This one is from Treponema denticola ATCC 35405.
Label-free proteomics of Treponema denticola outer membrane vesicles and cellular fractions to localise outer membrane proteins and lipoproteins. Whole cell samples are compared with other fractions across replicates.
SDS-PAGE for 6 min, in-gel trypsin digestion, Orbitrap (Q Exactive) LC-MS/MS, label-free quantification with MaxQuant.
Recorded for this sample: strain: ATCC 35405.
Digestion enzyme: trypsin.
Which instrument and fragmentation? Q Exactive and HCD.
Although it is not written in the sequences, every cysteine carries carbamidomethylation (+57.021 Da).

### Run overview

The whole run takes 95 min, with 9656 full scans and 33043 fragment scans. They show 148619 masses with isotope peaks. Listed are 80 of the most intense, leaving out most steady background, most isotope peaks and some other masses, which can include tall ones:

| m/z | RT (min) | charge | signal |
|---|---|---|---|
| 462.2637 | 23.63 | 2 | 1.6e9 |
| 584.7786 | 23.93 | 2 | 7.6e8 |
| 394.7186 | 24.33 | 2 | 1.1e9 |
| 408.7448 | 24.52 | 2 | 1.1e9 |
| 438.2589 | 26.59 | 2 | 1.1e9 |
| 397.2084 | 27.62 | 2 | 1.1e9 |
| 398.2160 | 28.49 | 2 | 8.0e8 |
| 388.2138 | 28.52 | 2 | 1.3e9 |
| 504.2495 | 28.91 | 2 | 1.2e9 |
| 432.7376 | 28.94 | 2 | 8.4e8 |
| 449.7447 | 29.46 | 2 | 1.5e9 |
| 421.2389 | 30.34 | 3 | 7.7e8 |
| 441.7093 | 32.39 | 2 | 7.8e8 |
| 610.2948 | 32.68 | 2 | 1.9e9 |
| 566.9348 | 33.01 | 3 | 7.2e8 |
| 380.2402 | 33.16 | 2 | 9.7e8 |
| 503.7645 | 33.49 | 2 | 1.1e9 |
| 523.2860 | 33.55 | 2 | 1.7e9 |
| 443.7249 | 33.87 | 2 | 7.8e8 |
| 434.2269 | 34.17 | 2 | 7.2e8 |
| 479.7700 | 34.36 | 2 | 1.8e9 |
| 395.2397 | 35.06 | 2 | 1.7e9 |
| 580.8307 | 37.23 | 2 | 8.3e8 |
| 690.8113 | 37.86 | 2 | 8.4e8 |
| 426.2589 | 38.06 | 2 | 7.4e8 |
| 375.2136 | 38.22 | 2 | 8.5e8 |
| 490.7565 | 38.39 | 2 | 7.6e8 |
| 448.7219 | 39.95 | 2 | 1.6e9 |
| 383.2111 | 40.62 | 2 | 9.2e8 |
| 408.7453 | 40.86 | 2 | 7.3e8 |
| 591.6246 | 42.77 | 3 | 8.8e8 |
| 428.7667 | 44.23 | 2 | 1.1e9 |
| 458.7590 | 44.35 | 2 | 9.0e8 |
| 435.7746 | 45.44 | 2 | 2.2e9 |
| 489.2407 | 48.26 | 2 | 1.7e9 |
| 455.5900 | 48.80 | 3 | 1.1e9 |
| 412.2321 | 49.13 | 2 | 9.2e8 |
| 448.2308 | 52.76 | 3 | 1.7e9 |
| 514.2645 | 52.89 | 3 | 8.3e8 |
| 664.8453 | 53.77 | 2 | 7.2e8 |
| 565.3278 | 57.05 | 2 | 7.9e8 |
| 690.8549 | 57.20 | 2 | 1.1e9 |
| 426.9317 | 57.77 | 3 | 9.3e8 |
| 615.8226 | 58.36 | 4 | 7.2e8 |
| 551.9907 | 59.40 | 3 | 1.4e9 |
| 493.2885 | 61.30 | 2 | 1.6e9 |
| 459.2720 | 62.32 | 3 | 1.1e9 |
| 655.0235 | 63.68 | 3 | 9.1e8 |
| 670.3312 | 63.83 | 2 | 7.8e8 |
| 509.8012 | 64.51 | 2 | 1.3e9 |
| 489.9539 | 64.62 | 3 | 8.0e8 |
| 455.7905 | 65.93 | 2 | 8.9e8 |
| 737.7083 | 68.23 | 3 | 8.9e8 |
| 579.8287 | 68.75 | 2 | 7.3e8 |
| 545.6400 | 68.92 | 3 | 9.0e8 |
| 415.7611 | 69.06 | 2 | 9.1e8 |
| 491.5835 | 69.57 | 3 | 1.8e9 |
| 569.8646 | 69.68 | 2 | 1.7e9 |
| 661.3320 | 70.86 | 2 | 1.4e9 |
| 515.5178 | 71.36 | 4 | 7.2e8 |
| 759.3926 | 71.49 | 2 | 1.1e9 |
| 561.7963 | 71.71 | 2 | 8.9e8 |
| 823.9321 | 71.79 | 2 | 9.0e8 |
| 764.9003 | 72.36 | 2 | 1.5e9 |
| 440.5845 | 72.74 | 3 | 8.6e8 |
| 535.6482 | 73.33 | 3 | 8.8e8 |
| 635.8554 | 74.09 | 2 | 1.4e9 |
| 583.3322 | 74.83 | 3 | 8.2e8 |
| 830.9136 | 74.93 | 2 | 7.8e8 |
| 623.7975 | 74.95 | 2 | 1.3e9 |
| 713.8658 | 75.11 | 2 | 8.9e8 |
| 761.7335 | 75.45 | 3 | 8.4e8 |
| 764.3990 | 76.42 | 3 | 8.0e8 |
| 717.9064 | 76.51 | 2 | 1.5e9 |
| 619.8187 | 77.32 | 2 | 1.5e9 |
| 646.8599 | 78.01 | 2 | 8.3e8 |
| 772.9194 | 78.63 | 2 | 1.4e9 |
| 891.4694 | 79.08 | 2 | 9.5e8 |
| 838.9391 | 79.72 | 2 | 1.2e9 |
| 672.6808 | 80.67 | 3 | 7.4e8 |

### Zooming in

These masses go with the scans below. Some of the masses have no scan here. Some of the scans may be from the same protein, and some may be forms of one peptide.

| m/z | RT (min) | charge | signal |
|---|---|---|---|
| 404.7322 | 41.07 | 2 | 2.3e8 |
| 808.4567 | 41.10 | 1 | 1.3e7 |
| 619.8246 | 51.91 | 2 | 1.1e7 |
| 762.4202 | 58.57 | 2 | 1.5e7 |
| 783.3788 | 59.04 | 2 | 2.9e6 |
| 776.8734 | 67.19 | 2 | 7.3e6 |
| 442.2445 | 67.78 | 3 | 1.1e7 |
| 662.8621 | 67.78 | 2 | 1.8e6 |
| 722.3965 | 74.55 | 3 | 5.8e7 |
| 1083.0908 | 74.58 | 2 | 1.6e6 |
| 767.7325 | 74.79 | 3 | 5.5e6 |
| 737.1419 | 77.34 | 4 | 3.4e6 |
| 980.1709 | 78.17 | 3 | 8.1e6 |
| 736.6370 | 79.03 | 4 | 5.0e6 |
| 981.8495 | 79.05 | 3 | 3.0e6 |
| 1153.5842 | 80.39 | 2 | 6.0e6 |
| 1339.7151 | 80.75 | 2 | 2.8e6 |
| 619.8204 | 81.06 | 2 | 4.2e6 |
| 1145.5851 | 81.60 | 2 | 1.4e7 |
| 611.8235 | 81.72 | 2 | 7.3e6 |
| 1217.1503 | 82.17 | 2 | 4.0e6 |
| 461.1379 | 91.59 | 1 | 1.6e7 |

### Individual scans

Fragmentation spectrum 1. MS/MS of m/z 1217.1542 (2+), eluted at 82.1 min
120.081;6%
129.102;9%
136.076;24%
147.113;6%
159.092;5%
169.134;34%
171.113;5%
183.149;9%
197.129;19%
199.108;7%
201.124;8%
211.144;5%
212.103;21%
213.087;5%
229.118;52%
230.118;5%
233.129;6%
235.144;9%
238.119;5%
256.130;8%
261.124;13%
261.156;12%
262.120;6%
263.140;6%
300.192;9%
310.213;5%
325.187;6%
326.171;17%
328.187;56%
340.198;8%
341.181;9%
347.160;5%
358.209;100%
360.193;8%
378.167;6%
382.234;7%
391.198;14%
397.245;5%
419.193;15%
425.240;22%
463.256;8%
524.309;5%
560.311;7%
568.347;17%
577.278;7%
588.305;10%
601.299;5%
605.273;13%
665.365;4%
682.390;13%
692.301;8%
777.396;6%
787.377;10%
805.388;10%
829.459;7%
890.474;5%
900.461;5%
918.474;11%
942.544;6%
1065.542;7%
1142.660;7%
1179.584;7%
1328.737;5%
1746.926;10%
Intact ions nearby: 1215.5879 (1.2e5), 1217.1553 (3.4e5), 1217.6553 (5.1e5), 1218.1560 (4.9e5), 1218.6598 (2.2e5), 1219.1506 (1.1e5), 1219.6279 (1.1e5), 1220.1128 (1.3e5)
Peak assignments: y1 +K = 147.113, y2 +N = 261.156, y3 +P = 358.209, y5 +PI = 568.347, y6 +N = 682.390, y7 +F = 829.459, y8 +L = 942.544, y10 +SL = 1142.660, y11 +W = 1328.737, y15 = 1746.926, b2 +ID = 229.118, b3 +V = 328.187, b5 +YP = 588.305, y1-H2O = 129.102, y3-H2O = 340.198, y3-NH3 = 341.181, y6-NH3 = 665.365, a2 = 201.124, a3 = 300.192, a5 = 560.311, int PV-CO = 169.134, int PT-CO = 171.113, int PI-CO = 183.149, int PV = 197.129, int PT = 199.108, int PI = 211.144, int NP = 212.103, int YP-CO = 233.129, int VY-CO = 235.144, int PTG-H2O = 238.119, int PTG = 256.130, int YP = 261.124, int FN = 262.120, int VY = 263.140, int NPI = 325.187, int VYP = 360.193, int DVY = 378.167, int PTGY = 419.193, int PTGYW = 605.273, int PTGYWS = 692.301, imm. F = 120.081, imm. Y = 136.076, imm. W = 159.092
Interpretation: IDVYPVPTGYWSLLFNPIPNK (99%)

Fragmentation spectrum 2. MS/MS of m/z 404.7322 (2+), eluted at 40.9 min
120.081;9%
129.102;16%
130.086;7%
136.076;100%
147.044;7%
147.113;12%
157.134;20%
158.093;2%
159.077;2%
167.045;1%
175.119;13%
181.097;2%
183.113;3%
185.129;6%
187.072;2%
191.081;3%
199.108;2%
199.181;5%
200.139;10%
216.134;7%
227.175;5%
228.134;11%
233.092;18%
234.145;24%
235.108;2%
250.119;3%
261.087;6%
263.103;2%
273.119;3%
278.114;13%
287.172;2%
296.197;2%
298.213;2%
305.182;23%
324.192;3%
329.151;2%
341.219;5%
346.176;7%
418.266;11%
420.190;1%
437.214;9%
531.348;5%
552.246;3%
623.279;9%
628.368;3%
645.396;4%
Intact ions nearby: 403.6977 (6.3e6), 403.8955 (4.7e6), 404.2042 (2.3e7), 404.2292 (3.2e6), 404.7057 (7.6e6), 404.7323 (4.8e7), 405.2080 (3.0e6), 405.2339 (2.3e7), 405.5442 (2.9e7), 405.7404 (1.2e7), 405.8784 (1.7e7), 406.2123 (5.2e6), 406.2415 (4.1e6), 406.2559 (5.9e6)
Peak assignments: y1 +K = 147.113, y2 +S = 234.145, y3 +A = 305.182, y4 +L = 418.266, y5 +I = 531.348, y6 +N = 645.396, b2 +YN = 278.114, y1-H2O = 129.102, y1-NH3 = 130.086, y2-H2O = 216.134, y3-H2O = 287.172, y6-NH3 = 628.368, b2-NH3 = 261.087, a2 = 250.119, int LA-CO = 157.134, int AS = 159.077, int LA = 185.129, int IL-CO = 199.181, int NI-CO = 200.139, int IL = 227.175, int NI = 228.134, int ILA = 298.213, int NIL = 341.219, imm. Y = 136.076
Interpretation: YNILASK (99%)

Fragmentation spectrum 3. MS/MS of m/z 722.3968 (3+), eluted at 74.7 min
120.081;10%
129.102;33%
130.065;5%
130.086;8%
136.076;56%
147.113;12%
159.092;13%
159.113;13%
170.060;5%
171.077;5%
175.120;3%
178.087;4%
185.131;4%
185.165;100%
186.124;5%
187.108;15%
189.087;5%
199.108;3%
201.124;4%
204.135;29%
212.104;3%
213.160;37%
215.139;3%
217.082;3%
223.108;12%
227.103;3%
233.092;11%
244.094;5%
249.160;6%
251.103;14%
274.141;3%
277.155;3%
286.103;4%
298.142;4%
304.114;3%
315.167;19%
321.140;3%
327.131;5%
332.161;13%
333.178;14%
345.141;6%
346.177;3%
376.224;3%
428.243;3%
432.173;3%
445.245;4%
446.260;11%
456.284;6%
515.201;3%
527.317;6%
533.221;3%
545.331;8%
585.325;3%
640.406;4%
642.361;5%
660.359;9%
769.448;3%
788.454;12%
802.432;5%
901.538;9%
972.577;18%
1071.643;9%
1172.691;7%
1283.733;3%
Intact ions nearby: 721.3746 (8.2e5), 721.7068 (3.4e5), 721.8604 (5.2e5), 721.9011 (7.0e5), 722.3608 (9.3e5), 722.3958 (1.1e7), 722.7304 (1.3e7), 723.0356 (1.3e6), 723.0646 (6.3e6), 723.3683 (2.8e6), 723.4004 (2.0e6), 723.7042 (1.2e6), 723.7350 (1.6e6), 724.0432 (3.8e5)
Peak assignments: y1 +K = 147.113, y2 +G = 204.135, y3 +E = 333.178, y4 +I = 446.260, y5 +V = 545.331, y6 +D = 660.359, y7 +K = 788.454, y8 +L = 901.538, y9 +A = 972.577, y10 +V = 1071.643, y11 +T = 1172.691, y15²⁺ = 802.432, b2 +VI = 213.160, b3 +Y = 376.224, y1-H2O = 129.102, y1-NH3 = 130.086, y2-H2O = 186.124, y2-NH3 = 187.108, y3-H2O = 315.167, y5-H2O = 527.317, y12-NH3 = 1283.733, y12-NH3²⁺ = 642.361, b4-H2O = 445.245, a2 = 185.165, int ST-H2O = 171.077, int ST = 189.087, int TV = 201.124, int TD = 217.082, int YS-CO = 223.108, int YS-H2O = 233.092, int DQ = 244.094, int IY-CO = 249.160, int YS = 251.103, int SVS = 274.141, int IY = 277.155, int STD-H2O = 286.103, int STD = 304.114, int TDQ-H2O = 327.131, int TDQ = 345.141, int STDQ = 432.173, int LKDV = 456.284, imm. Y = 136.076
Interpretation: VIYSVSTDQTVALKDVIEGK (99%)

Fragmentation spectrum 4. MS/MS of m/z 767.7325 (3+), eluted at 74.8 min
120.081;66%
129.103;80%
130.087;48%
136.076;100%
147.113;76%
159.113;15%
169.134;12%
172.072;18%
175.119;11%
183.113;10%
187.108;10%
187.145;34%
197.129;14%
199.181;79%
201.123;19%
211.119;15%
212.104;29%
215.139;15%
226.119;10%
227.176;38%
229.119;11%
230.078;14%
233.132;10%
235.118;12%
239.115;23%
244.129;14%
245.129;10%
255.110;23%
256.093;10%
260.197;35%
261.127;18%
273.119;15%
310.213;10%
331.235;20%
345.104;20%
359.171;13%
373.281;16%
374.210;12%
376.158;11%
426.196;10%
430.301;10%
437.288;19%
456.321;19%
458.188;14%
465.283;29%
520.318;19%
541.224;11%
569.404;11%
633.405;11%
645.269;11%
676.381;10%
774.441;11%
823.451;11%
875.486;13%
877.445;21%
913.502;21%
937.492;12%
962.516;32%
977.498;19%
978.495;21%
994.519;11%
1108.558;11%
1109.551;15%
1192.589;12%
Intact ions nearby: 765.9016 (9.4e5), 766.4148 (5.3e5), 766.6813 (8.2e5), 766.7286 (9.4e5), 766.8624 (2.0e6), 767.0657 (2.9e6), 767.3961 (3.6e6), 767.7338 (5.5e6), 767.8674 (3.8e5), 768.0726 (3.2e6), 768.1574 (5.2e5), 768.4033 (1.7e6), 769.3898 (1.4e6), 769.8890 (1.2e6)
Peak assignments: y1 +K = 147.113, y2 +L = 260.197, y3 +A = 331.235, y4 +V = 430.301, y7 +DQT = 774.441, y8 +T = 875.486, y9 +S = 962.516, b2 +NG = 172.072, b3 +T = 273.119, b8 = 877.445, y1-H2O = 129.103, y1-NH3 = 130.087, b3-H2O = 255.110, b3-NH3 = 256.093, imm. Y = 136.076
Interpretation: NGTYVDKVIYSVSTDQTVALK (90%)

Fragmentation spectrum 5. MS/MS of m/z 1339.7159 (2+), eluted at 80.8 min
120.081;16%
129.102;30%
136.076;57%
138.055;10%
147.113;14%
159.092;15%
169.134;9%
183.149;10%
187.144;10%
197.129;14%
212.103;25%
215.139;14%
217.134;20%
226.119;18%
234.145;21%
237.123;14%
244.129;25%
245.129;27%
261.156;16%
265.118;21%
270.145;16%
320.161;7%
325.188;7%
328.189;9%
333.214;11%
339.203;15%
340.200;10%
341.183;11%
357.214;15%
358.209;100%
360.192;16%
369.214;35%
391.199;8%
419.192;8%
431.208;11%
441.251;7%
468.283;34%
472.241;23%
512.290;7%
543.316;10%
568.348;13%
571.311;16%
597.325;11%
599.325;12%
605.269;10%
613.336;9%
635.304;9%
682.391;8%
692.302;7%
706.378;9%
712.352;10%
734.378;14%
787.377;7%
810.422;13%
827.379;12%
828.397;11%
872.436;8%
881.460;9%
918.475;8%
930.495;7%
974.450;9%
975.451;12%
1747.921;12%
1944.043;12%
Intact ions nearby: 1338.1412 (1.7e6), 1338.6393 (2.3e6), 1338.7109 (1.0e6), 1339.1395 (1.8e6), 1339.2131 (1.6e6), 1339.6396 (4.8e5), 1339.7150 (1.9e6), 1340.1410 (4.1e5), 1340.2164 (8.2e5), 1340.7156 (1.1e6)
Peak assignments: y1 +K = 147.113, y2 +N = 261.156, y3 +P = 358.209, y5 +PI = 568.348, y6 +N = 682.391, b2 +DK = 244.129, b3 +I = 357.214, b4 +D = 472.241, b5 +V = 571.311, b6 +Y = 734.378, b8 +PV = 930.495, y1-H2O = 129.102, y3-H2O = 340.200, y3-NH3 = 341.183, b2-H2O = 226.119, b3-H2O = 339.203, a5 = 543.316, a6 = 706.378, int NPI = 325.188, int IDV = 328.189, int VYP = 360.192, int PTGY = 419.192, int PTGYW = 605.269, int PTGYWS = 692.302, imm. F = 120.081, imm. Y = 136.076, imm. W = 159.092
Interpretation: DKIDVYPVPTGYWSLLFNPIPNK isolated at M+2 (98%)

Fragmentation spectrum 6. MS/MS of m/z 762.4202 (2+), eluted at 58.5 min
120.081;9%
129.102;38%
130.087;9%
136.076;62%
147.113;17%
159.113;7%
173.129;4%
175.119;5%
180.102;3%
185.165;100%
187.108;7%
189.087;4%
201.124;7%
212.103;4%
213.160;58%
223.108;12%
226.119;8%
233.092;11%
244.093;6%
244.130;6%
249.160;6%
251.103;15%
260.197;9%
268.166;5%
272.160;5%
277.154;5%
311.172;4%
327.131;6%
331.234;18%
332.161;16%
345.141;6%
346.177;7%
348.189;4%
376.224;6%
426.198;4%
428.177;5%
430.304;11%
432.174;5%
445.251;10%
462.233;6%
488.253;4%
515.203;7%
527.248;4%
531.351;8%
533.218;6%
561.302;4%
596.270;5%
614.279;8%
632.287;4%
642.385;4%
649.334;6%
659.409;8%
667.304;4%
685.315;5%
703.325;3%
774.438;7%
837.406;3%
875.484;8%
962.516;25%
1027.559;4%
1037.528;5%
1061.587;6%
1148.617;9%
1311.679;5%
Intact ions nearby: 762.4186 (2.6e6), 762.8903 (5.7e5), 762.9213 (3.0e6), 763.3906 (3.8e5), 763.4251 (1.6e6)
Against scan 3, the neutral mass is about 641.34 Da lighter. The peaks in common include scan 3's b2, b3 and y1. Moved by the same mass: scan 3's y8 to 260.197 (y2 here), y9 to 331.234 (y3 here), y10 to 430.304 (y4 here), y11 to 531.351 (y5 here).
Peak assignments: y1 +K = 147.113, y2 +L = 260.197, y3 +A = 331.234, y4 +V = 430.304, y5 +T = 531.351, y6 +Q = 659.409, y7 +D = 774.438, y8 +T = 875.484, y9 +S = 962.516, y10 +V = 1061.587, y11 +S = 1148.617, y12 +Y = 1311.679, b2 +VI = 213.160, b3 +Y = 376.224, y1-H2O = 129.102, y1-NH3 = 130.087, y6-NH3 = 642.385, a2 = 185.165, int SV-CO = 159.113, int TV-CO = 173.129, int SV = 187.108, int ST = 189.087, int TV = 201.124, int YS-CO = 223.108, int YS-H2O = 233.092, int DQ = 244.093, int IY-CO = 249.160, int YS = 251.103, int TVA = 272.160, int IY = 277.154, int TDQ-H2O = 327.131, int TDQ = 345.141, int STDQ = 432.174, imm. Y = 136.076
Interpretation: VIYSVSTDQTVALK (99%)

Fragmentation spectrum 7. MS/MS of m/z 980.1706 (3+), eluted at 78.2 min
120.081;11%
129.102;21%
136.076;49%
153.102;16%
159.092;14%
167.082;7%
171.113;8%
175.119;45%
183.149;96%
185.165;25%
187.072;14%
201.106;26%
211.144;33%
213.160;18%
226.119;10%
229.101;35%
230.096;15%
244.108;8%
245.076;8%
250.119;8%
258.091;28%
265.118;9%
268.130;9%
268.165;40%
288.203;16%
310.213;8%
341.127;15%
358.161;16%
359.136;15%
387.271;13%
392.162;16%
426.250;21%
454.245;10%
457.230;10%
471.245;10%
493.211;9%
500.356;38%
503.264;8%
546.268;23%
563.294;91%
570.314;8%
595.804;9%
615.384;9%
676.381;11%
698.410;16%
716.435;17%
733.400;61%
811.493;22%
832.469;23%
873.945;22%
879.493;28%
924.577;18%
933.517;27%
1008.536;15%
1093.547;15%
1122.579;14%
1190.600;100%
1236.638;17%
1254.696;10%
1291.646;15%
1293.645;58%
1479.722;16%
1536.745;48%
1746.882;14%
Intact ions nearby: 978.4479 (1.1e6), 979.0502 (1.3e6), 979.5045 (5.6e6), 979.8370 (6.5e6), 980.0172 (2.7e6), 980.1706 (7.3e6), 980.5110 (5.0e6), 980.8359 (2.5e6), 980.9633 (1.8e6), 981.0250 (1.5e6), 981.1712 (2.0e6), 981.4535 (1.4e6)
Peak assignments: y1 +R = 175.119, y5 = 563.294, y6 +L = 676.381, y7 +G = 733.400, y8 +V = 832.469, y9 +T = 933.517, y10 +C = 1093.547, y11 +P = 1190.600, y11²⁺ = 595.804, y12 +T = 1291.646, b6 = 698.410, b7 +L = 811.493, b8 +L = 924.577, b12 = 1254.696, y5-NH3 = 546.268, int PGA = 226.119, int GLP = 268.165, int TPC-H2O = 341.127, int DEL = 358.161, int TPC = 359.136, int PMY = 392.162, int LVDE = 457.230, int DELL = 471.245, int PMYT = 493.211, imm. Y = 136.076
Interpretation: KLVDELLLGEGSPMYTPCTVGLPGAYR isolated at M+2 (99%)

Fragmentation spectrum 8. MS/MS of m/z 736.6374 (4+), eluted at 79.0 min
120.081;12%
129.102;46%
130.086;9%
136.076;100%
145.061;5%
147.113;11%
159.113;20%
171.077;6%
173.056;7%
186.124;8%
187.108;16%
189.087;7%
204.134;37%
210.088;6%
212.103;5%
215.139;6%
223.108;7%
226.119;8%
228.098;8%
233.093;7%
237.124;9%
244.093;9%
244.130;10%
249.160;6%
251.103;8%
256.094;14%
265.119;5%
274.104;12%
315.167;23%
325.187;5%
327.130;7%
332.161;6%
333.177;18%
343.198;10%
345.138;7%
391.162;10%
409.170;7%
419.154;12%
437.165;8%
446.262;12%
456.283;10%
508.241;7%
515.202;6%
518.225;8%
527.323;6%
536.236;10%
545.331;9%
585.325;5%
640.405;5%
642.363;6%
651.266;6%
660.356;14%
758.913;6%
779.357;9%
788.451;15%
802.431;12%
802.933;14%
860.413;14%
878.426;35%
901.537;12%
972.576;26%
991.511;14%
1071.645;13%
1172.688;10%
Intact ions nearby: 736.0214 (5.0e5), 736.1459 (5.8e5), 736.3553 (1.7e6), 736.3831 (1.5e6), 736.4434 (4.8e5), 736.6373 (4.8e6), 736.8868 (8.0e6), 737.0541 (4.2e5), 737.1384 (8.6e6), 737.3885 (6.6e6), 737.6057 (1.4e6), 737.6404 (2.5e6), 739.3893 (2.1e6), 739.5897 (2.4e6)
Relative to scan 3, the neutral mass is about 778.35 Da heavier. Shared peaks include scan 3's y5, y6, y7, y8, y9, y10, y11 and y15²⁺. Shifted by that mass: that scan's b2 to 991.511 (b9 here).
Peak assignments: y1 +K = 147.113, y2 +G = 204.134, y3 +E = 333.177, y4 +I = 446.262, y5 +V = 545.331, y6 +D = 660.356, y7 +K = 788.451, y8 +L = 901.537, y9 +A = 972.576, y10 +V = 1071.645, y11 +T = 1172.688, y14²⁺ +TDQ = 758.913, y15²⁺ +S = 802.431, b2 +N[Deamidated]G = 173.056, b3 +T = 274.104, b4 +Y = 437.165, b5 +V = 536.236, b6 +D = 651.266, b7 +K = 779.357, b8 +V = 878.426, b9 +I = 991.511, y1-H2O = 129.102, y1-NH3 = 130.086, y2-H2O = 186.124, y2-NH3 = 187.108, y3-H2O = 315.167, y5-H2O = 527.323, y12-NH3²⁺ = 642.363, b3-H2O = 256.094, b4-H2O = 419.154, b5-H2O = 518.225, b8-H2O = 860.413, a2 = 145.061, a4 = 409.170, a5 = 508.241, int ST-H2O = 171.077, int ST = 189.087, int YS-CO = 223.108, int YS-H2O = 233.093, int TY-CO = 237.124, int DQ = 244.093, int DK = 244.130, int YS = 251.103, int TY = 265.119, int TDQ-H2O = 327.130, int VDK = 343.198, int TDQ = 345.138, int DKVI = 456.283, imm. Y = 136.076, y15²⁺ isotope = 802.933
Interpretation: N[Deamidated]GTYVDKVIYSVSTDQTVALKDVIEGK (98%)

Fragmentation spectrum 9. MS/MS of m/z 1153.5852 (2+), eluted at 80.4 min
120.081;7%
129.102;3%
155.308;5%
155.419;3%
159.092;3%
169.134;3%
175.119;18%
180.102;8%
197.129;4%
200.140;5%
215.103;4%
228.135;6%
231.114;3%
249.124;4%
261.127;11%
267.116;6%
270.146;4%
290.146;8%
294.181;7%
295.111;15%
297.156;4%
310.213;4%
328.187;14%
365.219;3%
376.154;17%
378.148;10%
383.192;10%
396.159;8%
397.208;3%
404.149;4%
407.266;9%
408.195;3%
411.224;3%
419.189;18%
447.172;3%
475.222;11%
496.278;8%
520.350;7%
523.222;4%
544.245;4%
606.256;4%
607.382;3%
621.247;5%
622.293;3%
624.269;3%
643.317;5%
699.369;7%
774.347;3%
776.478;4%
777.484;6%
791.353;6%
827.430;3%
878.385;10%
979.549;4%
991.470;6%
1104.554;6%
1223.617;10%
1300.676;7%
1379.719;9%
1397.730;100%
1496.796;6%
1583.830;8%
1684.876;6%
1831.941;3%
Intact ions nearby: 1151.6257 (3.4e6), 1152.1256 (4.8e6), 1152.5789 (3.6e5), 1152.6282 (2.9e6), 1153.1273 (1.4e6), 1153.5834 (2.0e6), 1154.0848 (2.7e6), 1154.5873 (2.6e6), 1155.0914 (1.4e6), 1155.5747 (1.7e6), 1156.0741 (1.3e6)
Peak assignments: y1 +R = 175.119, y2 +D = 290.146, y3 +E = 419.189, y5 +SD = 621.247, y7 +GL = 791.353, y8 +S = 878.385, y9 +L = 991.470, y10 +L = 1104.554, y12 +PV = 1300.676, y13 +P = 1397.730, y13²⁺ = 699.369, y14 +V = 1496.796, y15 +S = 1583.830, y16 +T = 1684.876, y17 +F = 1831.941, b2 +VD = 215.103, b3 +L = 328.187, b4 +M[Oxidation] = 475.222, b5 +F = 622.293, y13-H2O = 1379.719, b4-CH4SO = 411.224, int VP-CO = 169.134, int VP = 197.129, int FT-H2O = 231.114, int FT = 249.124, int LM[Oxidation] = 261.127, int M[Oxidation]F-CO = 267.116, int VPP = 294.181, int M[Oxidation]F = 295.111, int PVL = 310.213, int DLM[Oxidation] = 376.154, int M[Oxidation]FT-H2O = 378.148, int M[Oxidation]FT = 396.159, int PPVL = 407.266, int LM[Oxidation]F = 408.195, int PPVLL = 520.350, int DLM[Oxidation]F = 523.222, int PPVLLS = 607.382, imm. F = 120.081
Interpretation: VDLM[Oxidation]FTSVPPVLLSGLSDEDR (99%)

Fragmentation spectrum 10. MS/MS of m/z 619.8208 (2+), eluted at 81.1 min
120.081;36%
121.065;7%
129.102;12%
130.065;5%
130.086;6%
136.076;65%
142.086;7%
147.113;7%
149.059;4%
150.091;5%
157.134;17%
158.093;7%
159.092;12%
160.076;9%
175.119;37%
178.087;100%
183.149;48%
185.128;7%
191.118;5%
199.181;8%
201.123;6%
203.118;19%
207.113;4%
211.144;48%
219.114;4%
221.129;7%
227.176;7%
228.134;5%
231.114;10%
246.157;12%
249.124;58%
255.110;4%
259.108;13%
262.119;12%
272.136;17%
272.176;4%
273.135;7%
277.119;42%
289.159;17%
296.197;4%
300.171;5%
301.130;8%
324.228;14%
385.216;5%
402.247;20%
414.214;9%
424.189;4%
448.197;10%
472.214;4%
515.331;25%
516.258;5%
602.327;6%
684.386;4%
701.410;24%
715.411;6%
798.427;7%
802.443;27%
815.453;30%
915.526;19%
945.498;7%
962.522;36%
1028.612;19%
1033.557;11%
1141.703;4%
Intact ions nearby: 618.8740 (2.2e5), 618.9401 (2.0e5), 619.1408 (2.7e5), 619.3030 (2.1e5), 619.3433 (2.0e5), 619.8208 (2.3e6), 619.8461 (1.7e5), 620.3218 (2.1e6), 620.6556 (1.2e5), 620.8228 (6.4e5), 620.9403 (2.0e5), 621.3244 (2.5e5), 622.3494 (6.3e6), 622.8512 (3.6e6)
Peak assignments: y1 +R = 175.119, y2 +N = 289.159, y3 +I = 402.247, y4 +L = 515.331, y5 +W = 701.410, y6 +N = 815.453, y7 +F = 962.522, y8 +A = 1033.557, b2 +[Acetyl]-YA = 277.119, b3 +F = 424.189, y1-NH3 = 158.093, y2-NH3 = 272.136, y3-NH3 = 385.216, y5-NH3 = 684.386, y6-NH3 = 798.427, y7-NH3 = 945.498, b2-H2O = 259.108, a1 = 178.087, a2 = 249.124, int AF-CO = 191.118, int LI-CO = 199.181, int AF = 219.114, int LI = 227.176, int IN = 228.134, int FN = 262.119, int WL-CO = 272.176, int NW-CO = 273.135, int WL = 300.171, int NW = 301.130, int NWL = 414.214, int FNW = 448.197, imm. F = 120.081, imm. Y = 136.076, imm. W = 159.092
Interpretation: [Acetyl]-YAFNWLINR (85%); or none of these (15%)

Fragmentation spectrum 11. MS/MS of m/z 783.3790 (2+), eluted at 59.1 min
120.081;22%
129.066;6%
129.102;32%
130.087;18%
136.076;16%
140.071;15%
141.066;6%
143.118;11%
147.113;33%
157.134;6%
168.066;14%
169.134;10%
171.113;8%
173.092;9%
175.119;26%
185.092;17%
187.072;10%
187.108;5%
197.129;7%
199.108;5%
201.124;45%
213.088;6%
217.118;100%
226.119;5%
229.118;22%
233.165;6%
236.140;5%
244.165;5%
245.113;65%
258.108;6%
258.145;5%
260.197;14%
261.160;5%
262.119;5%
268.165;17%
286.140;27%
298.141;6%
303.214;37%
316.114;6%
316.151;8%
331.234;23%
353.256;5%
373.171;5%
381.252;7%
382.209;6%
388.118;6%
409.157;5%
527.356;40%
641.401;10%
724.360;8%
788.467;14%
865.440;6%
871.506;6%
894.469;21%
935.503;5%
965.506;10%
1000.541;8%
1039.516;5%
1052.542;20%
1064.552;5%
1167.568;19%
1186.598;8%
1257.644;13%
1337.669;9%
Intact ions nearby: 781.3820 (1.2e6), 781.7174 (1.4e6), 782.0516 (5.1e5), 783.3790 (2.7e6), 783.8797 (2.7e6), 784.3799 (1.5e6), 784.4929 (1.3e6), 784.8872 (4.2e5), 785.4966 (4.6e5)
Peak assignments: y1 +K = 147.113, y2 +I = 260.197, y3 +A = 331.234, y5 +PV = 527.356, y6 +N = 641.401, y7 +F = 788.467, y8 +M[Oxidation] = 935.503, y9 +E = 1064.552, b2 +TE[Methyl] = 245.113, b3 +A = 316.151, b4 +G = 373.171, y1-H2O = 129.102, y1-NH3 = 130.087, y8-CH4SO = 871.506, y9-CH4SO = 1000.541, y12-CH4SO = 1257.644, b3-H2O = 298.141, a2 = 217.118, int AGE = 258.108, int PVA = 268.165, int GEE = 316.114, int PVAI = 381.252, int NPVA = 382.209, int M[Oxidation]FN = 409.157, imm. F = 120.081
Interpretation: TE[Methyl]AGEEM[Oxidation]FNPVAIK (90%)

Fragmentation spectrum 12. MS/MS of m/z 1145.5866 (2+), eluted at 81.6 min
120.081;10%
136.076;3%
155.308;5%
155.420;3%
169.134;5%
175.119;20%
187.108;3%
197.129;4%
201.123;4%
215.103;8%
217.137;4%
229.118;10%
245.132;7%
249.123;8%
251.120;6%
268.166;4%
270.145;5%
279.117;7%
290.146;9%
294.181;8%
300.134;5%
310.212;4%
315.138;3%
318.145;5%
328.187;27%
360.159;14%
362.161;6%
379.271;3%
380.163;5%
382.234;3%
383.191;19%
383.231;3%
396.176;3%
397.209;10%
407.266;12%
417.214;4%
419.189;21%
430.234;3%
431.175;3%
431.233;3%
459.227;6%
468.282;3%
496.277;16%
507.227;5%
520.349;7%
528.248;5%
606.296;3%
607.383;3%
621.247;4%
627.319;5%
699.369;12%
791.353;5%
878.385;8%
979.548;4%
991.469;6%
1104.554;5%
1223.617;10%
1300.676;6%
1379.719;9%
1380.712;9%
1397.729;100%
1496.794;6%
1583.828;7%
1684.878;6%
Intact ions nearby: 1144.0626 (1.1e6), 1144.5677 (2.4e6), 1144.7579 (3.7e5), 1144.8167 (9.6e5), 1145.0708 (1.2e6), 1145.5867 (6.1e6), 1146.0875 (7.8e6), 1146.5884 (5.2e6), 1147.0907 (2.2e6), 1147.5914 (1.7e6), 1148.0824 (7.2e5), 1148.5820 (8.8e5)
Against scan 9, this peptide measures about 16.00 Da lighter. Recurring here: that scan's y9, y10, y12, y13, y13²⁺, y14, y15 and y16. Shifted by that mass: that scan's b4 to 459.227, b5 to 606.296.
Peak assignments: y1 +R = 175.119, y2 +D = 290.146, y3 +E = 419.189, y5 +SD = 621.247, y7 +GL = 791.353, y8 +S = 878.385, y9 +L = 991.469, y10 +L = 1104.554, y12 +PV = 1300.676, y13 +P = 1397.729, y13²⁺ = 699.369, y14 +V = 1496.794, y15 +S = 1583.828, y16 +T = 1684.878, b2 +VD = 215.103, b3 +L = 328.187, b4 +M = 459.227, b5 +F = 606.296, y13-H2O = 1379.719, y13-NH3 = 1380.712, a2 = 187.108, a4 = 431.233, int VP-CO = 169.134, int VP = 197.129, int LS = 201.123, int LM-CO = 217.137, int DL = 229.118, int LM = 245.132, int FT = 249.123, int MF-CO = 251.120, int MF = 279.117, int VPP = 294.181, int PVL = 310.212, int DLM = 360.159, int MFT = 380.163, int PPVL = 407.266, int DLMF = 507.227, int PPVLL = 520.349, int PPVLLS = 607.383, imm. F = 120.081
Interpretation: VDLMFTSVPPVLLSGLSDEDR (99%)

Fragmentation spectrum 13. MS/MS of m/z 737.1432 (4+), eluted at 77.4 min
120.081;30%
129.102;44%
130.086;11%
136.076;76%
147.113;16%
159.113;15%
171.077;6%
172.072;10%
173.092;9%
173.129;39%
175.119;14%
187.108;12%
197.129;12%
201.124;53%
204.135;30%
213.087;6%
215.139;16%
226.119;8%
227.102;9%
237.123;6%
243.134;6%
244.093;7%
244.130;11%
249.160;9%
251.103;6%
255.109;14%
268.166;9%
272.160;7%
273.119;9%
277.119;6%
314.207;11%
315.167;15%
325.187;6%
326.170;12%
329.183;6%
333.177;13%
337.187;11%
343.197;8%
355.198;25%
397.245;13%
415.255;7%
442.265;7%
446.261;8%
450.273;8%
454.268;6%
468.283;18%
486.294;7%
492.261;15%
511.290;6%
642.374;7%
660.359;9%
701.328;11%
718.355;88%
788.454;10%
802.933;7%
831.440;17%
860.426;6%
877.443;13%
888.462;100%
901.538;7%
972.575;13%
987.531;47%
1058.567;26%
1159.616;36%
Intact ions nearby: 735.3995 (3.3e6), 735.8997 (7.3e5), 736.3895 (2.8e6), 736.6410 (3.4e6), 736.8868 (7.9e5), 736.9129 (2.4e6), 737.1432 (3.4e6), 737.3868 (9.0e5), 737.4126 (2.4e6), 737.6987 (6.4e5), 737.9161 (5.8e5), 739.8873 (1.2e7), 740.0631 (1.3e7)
Peak assignments: y1 +K = 147.113, y2 +G = 204.135, y3 +E = 333.177, y4 +I = 446.261, y6 +DV = 660.359, y7 +K = 788.454, y8 +L = 901.538, y9 +A = 972.575, b2 +NG = 172.072, b3 +T = 273.119, b8 = 877.443, y1-H2O = 129.102, y1-NH3 = 130.086, y2-NH3 = 187.108, y3-H2O = 315.167, y8-H2O²⁺ = 442.265, b3-H2O = 255.109, int TVA = 272.160, int QTV = 329.183, int VDK = 343.197, imm. Y = 136.076
Interpretation: NGTYVDKVIYSVSTDQTVALKDVIEGK isolated at M+3 (90%)

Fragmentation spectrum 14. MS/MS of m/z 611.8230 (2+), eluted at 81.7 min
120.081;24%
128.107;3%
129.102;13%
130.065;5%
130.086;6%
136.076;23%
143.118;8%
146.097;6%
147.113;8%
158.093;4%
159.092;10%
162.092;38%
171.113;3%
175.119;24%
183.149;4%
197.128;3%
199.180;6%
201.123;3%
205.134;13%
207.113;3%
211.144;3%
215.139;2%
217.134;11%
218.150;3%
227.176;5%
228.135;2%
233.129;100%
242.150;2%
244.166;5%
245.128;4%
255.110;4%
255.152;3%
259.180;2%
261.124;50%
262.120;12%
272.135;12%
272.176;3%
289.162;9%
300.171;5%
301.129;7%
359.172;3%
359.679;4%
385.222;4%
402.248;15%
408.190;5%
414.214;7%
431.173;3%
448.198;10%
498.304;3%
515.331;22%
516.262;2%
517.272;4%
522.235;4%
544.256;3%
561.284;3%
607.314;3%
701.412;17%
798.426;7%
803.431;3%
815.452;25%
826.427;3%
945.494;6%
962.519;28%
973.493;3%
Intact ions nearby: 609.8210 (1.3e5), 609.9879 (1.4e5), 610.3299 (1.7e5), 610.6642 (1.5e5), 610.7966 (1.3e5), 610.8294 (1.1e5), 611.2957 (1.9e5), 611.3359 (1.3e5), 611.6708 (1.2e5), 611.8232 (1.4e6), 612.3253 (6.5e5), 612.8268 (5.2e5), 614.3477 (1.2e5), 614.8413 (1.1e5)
Against scan 10, the neutral mass is about 16.00 Da lighter. Recurring here: that scan's y1, y2, y3, y4, y5, y6 and y7. Moved by the same mass: scan 10's b2 to 261.124, b3 to 408.190.
Peak assignments: y1 +R = 175.119, y2 +N = 289.162, y3 +I = 402.248, y4 +L = 515.331, y5 +W = 701.412, y6 +N = 815.452, y7 +F = 962.519, b2 +[Delta:H(2)C(2)]-YA = 261.124, b3 +F = 408.190, b4 +N = 522.235, y1-NH3 = 158.093, y2-NH3 = 272.135, y3-NH3 = 385.222, y4-NH3 = 498.304, y6-NH3 = 798.426, y7-NH3 = 945.494, a1 = 162.092, a2 = 233.129, int LI-CO = 199.180, int LI = 227.176, int IN = 228.135, int FN = 262.120, int WL-CO = 272.176, int WL = 300.171, int NW = 301.129, int NWL = 414.214, int FNW = 448.198, int FNWL = 561.284, imm. F = 120.081, imm. Y = 136.076, imm. W = 159.092
Interpretation: [Delta:H(2)C(2)]-YAFNWLINR (85%); or none of these (15%)

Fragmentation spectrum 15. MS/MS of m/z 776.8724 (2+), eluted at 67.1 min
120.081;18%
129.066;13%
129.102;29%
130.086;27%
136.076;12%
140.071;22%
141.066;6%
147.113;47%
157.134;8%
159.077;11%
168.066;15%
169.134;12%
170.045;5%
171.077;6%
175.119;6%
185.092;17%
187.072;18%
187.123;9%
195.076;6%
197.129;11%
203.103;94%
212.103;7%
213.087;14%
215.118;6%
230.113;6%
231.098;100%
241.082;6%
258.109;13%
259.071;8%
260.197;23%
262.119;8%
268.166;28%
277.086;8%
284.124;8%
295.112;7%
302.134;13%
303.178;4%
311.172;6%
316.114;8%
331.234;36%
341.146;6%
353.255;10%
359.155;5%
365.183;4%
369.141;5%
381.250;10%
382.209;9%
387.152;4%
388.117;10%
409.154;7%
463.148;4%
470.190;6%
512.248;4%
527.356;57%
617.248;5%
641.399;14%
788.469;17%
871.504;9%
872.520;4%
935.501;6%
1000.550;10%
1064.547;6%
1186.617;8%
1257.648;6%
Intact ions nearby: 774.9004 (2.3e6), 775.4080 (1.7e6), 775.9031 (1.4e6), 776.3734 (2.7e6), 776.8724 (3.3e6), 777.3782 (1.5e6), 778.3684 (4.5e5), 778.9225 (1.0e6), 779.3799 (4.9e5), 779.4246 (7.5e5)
Peak assignments: y1 +K = 147.113, y2 +I = 260.197, y3 +A = 331.234, y5 +PV = 527.356, y6 +N = 641.399, y7 +F = 788.469, y8 +M[Oxidation] = 935.501, y9 +E = 1064.547, b2 +TE = 231.098, b3 +A = 302.134, b4 +G = 359.155, b6 +EE = 617.248, y1-H2O = 129.102, y1-NH3 = 130.086, y8-CH4SO = 871.504, y9-CH4SO = 1000.550, y11-CH4SO = 1186.617, y12-CH4SO = 1257.648, b2-H2O = 213.087, b3-H2O = 284.124, b4-H2O = 341.146, b5-H2O = 470.190, a2 = 203.103, int AG = 129.066, int GE-CO = 159.077, int PV-CO = 169.134, int GE = 187.072, int PV = 197.129, int NP = 212.103, int EAG = 258.109, int FN = 262.119, int PVA = 268.166, int EM[Oxidation] = 277.086, int M[Oxidation]F = 295.112, int NPV = 311.172, int GEE = 316.114, int PVAI = 381.250, int NPVA = 382.209, int EAGE = 387.152, int M[Oxidation]FN = 409.154, int GEEM[Oxidation] = 463.148, imm. F = 120.081
Interpretation: TEAGEEM[Oxidation]FNPVAIK isolated at M+1 (99%)

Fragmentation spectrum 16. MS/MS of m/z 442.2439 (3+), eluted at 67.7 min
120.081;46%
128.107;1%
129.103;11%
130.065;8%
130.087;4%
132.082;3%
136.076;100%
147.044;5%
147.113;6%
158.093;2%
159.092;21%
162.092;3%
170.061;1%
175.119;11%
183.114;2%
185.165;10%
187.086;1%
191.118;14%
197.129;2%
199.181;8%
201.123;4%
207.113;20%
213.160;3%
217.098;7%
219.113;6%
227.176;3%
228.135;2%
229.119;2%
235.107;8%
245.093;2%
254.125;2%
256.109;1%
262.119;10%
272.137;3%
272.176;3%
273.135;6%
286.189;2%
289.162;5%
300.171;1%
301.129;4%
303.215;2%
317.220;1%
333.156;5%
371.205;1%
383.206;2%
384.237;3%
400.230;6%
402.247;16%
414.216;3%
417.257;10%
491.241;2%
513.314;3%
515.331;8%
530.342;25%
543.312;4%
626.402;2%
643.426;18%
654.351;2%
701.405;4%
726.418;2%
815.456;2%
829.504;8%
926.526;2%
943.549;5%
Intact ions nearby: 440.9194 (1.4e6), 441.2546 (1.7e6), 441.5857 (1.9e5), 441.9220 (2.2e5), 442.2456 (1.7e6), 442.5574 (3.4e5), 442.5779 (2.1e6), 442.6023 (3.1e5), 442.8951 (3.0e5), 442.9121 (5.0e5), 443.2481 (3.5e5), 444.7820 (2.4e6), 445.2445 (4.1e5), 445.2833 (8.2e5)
Peak assignments: y1 +K = 147.113, y2 +R = 303.215, y3 +N = 417.257, y4 +I = 530.342, y5 +L = 643.426, y6 +W = 829.504, y7 +N = 943.549, b2 +YA = 235.107, y1-H2O = 129.103, y1-NH3 = 130.087, y2-NH3 = 286.189, y3-NH3 = 400.230, y4-NH3 = 513.314, y5-NH3 = 626.402, y7-NH3 = 926.526, b2-H2O = 217.098, a2 = 207.113, int AF-CO = 191.118, int LI-CO = 199.181, int AF = 219.113, int LI = 227.176, int IN = 228.135, int FN = 262.119, int WL-CO = 272.176, int NW-CO = 273.135, int WL = 300.171, int NW = 301.129, int AFN = 333.156, int INR = 384.237, int NWL = 414.216, imm. F = 120.081, imm. Y = 136.076, imm. W = 159.092
Interpretation: YAFNWLINRK (99%)

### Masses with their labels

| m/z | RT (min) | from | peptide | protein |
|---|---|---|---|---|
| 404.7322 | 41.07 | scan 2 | YNILASK | Lipoprotein, putative (Q73NT0) |
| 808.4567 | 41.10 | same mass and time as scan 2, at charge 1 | YNILASK | Lipoprotein, putative (Q73NT0) |
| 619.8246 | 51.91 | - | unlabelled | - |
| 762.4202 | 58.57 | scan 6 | VIYSVSTDQTVALK | Lipoprotein, putative (Q73NT0) |
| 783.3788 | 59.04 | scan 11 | TE[Methyl]AGEEM[Oxidation]FNPVAIK | Lipoprotein, putative (Q73NT0) |
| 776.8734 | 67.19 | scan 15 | TEAGEEM[Oxidation]FNPVAIK isolated at M+1 | Lipoprotein, putative (Q73NT0) |
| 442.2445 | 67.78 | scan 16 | YAFNWLINRK | Lipoprotein, putative (Q73NT0) |
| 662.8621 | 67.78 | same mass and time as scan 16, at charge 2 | YAFNWLINRK | Lipoprotein, putative (Q73NT0) |
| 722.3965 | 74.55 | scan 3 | VIYSVSTDQTVALKDVIEGK | Lipoprotein, putative (Q73NT0) |
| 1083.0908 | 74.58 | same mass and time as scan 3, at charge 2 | VIYSVSTDQTVALKDVIEGK | Lipoprotein, putative (Q73NT0) |
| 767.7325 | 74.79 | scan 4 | NGTYVDKVIYSVSTDQTVALK | Lipoprotein, putative (Q73NT0) |
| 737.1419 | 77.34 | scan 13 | NGTYVDKVIYSVSTDQTVALKDVIEGK isolated at M+3 | Lipoprotein, putative (Q73NT0) |
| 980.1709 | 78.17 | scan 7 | KLVDELLLGEGSPMYTPCTVGLPGAYR isolated at M+2 | Lipoprotein, putative (Q73NT0) |
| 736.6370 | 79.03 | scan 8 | N[Deamidated]GTYVDKVIYSVSTDQTVALKDVIEGK | Lipoprotein, putative (Q73NT0) |
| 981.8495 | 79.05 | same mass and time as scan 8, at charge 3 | N[Deamidated]GTYVDKVIYSVSTDQTVALKDVIEGK | Lipoprotein, putative (Q73NT0) |
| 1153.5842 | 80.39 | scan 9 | VDLM[Oxidation]FTSVPPVLLSGLSDEDR | Lipoprotein, putative (Q73NT0) |
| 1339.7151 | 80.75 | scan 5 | DKIDVYPVPTGYWSLLFNPIPNK isolated at M+2 | Lipoprotein, putative (Q73NT0) |
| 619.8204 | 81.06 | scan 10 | [Acetyl]-YAFNWLINR | Lipoprotein, putative (Q73NT0) |
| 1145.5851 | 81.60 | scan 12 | VDLMFTSVPPVLLSGLSDEDR | Lipoprotein, putative (Q73NT0) |
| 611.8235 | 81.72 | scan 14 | [Delta:H(2)C(2)]-YAFNWLINR | Lipoprotein, putative (Q73NT0) |
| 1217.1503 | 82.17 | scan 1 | IDVYPVPTGYWSLLFNPIPNK | Lipoprotein, putative (Q73NT0) |
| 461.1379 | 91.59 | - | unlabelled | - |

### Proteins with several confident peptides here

- Scans 1, 2, 3, 4, 5, 6, 7, 8, 9, 10, 11, 12, 13, 14, 15 and 16: 12 peptides of Lipoprotein, putative (TDE_1072, Q73NT0). These scans cover residues 37-107, 114-127 and 131-174 of its 871 residues.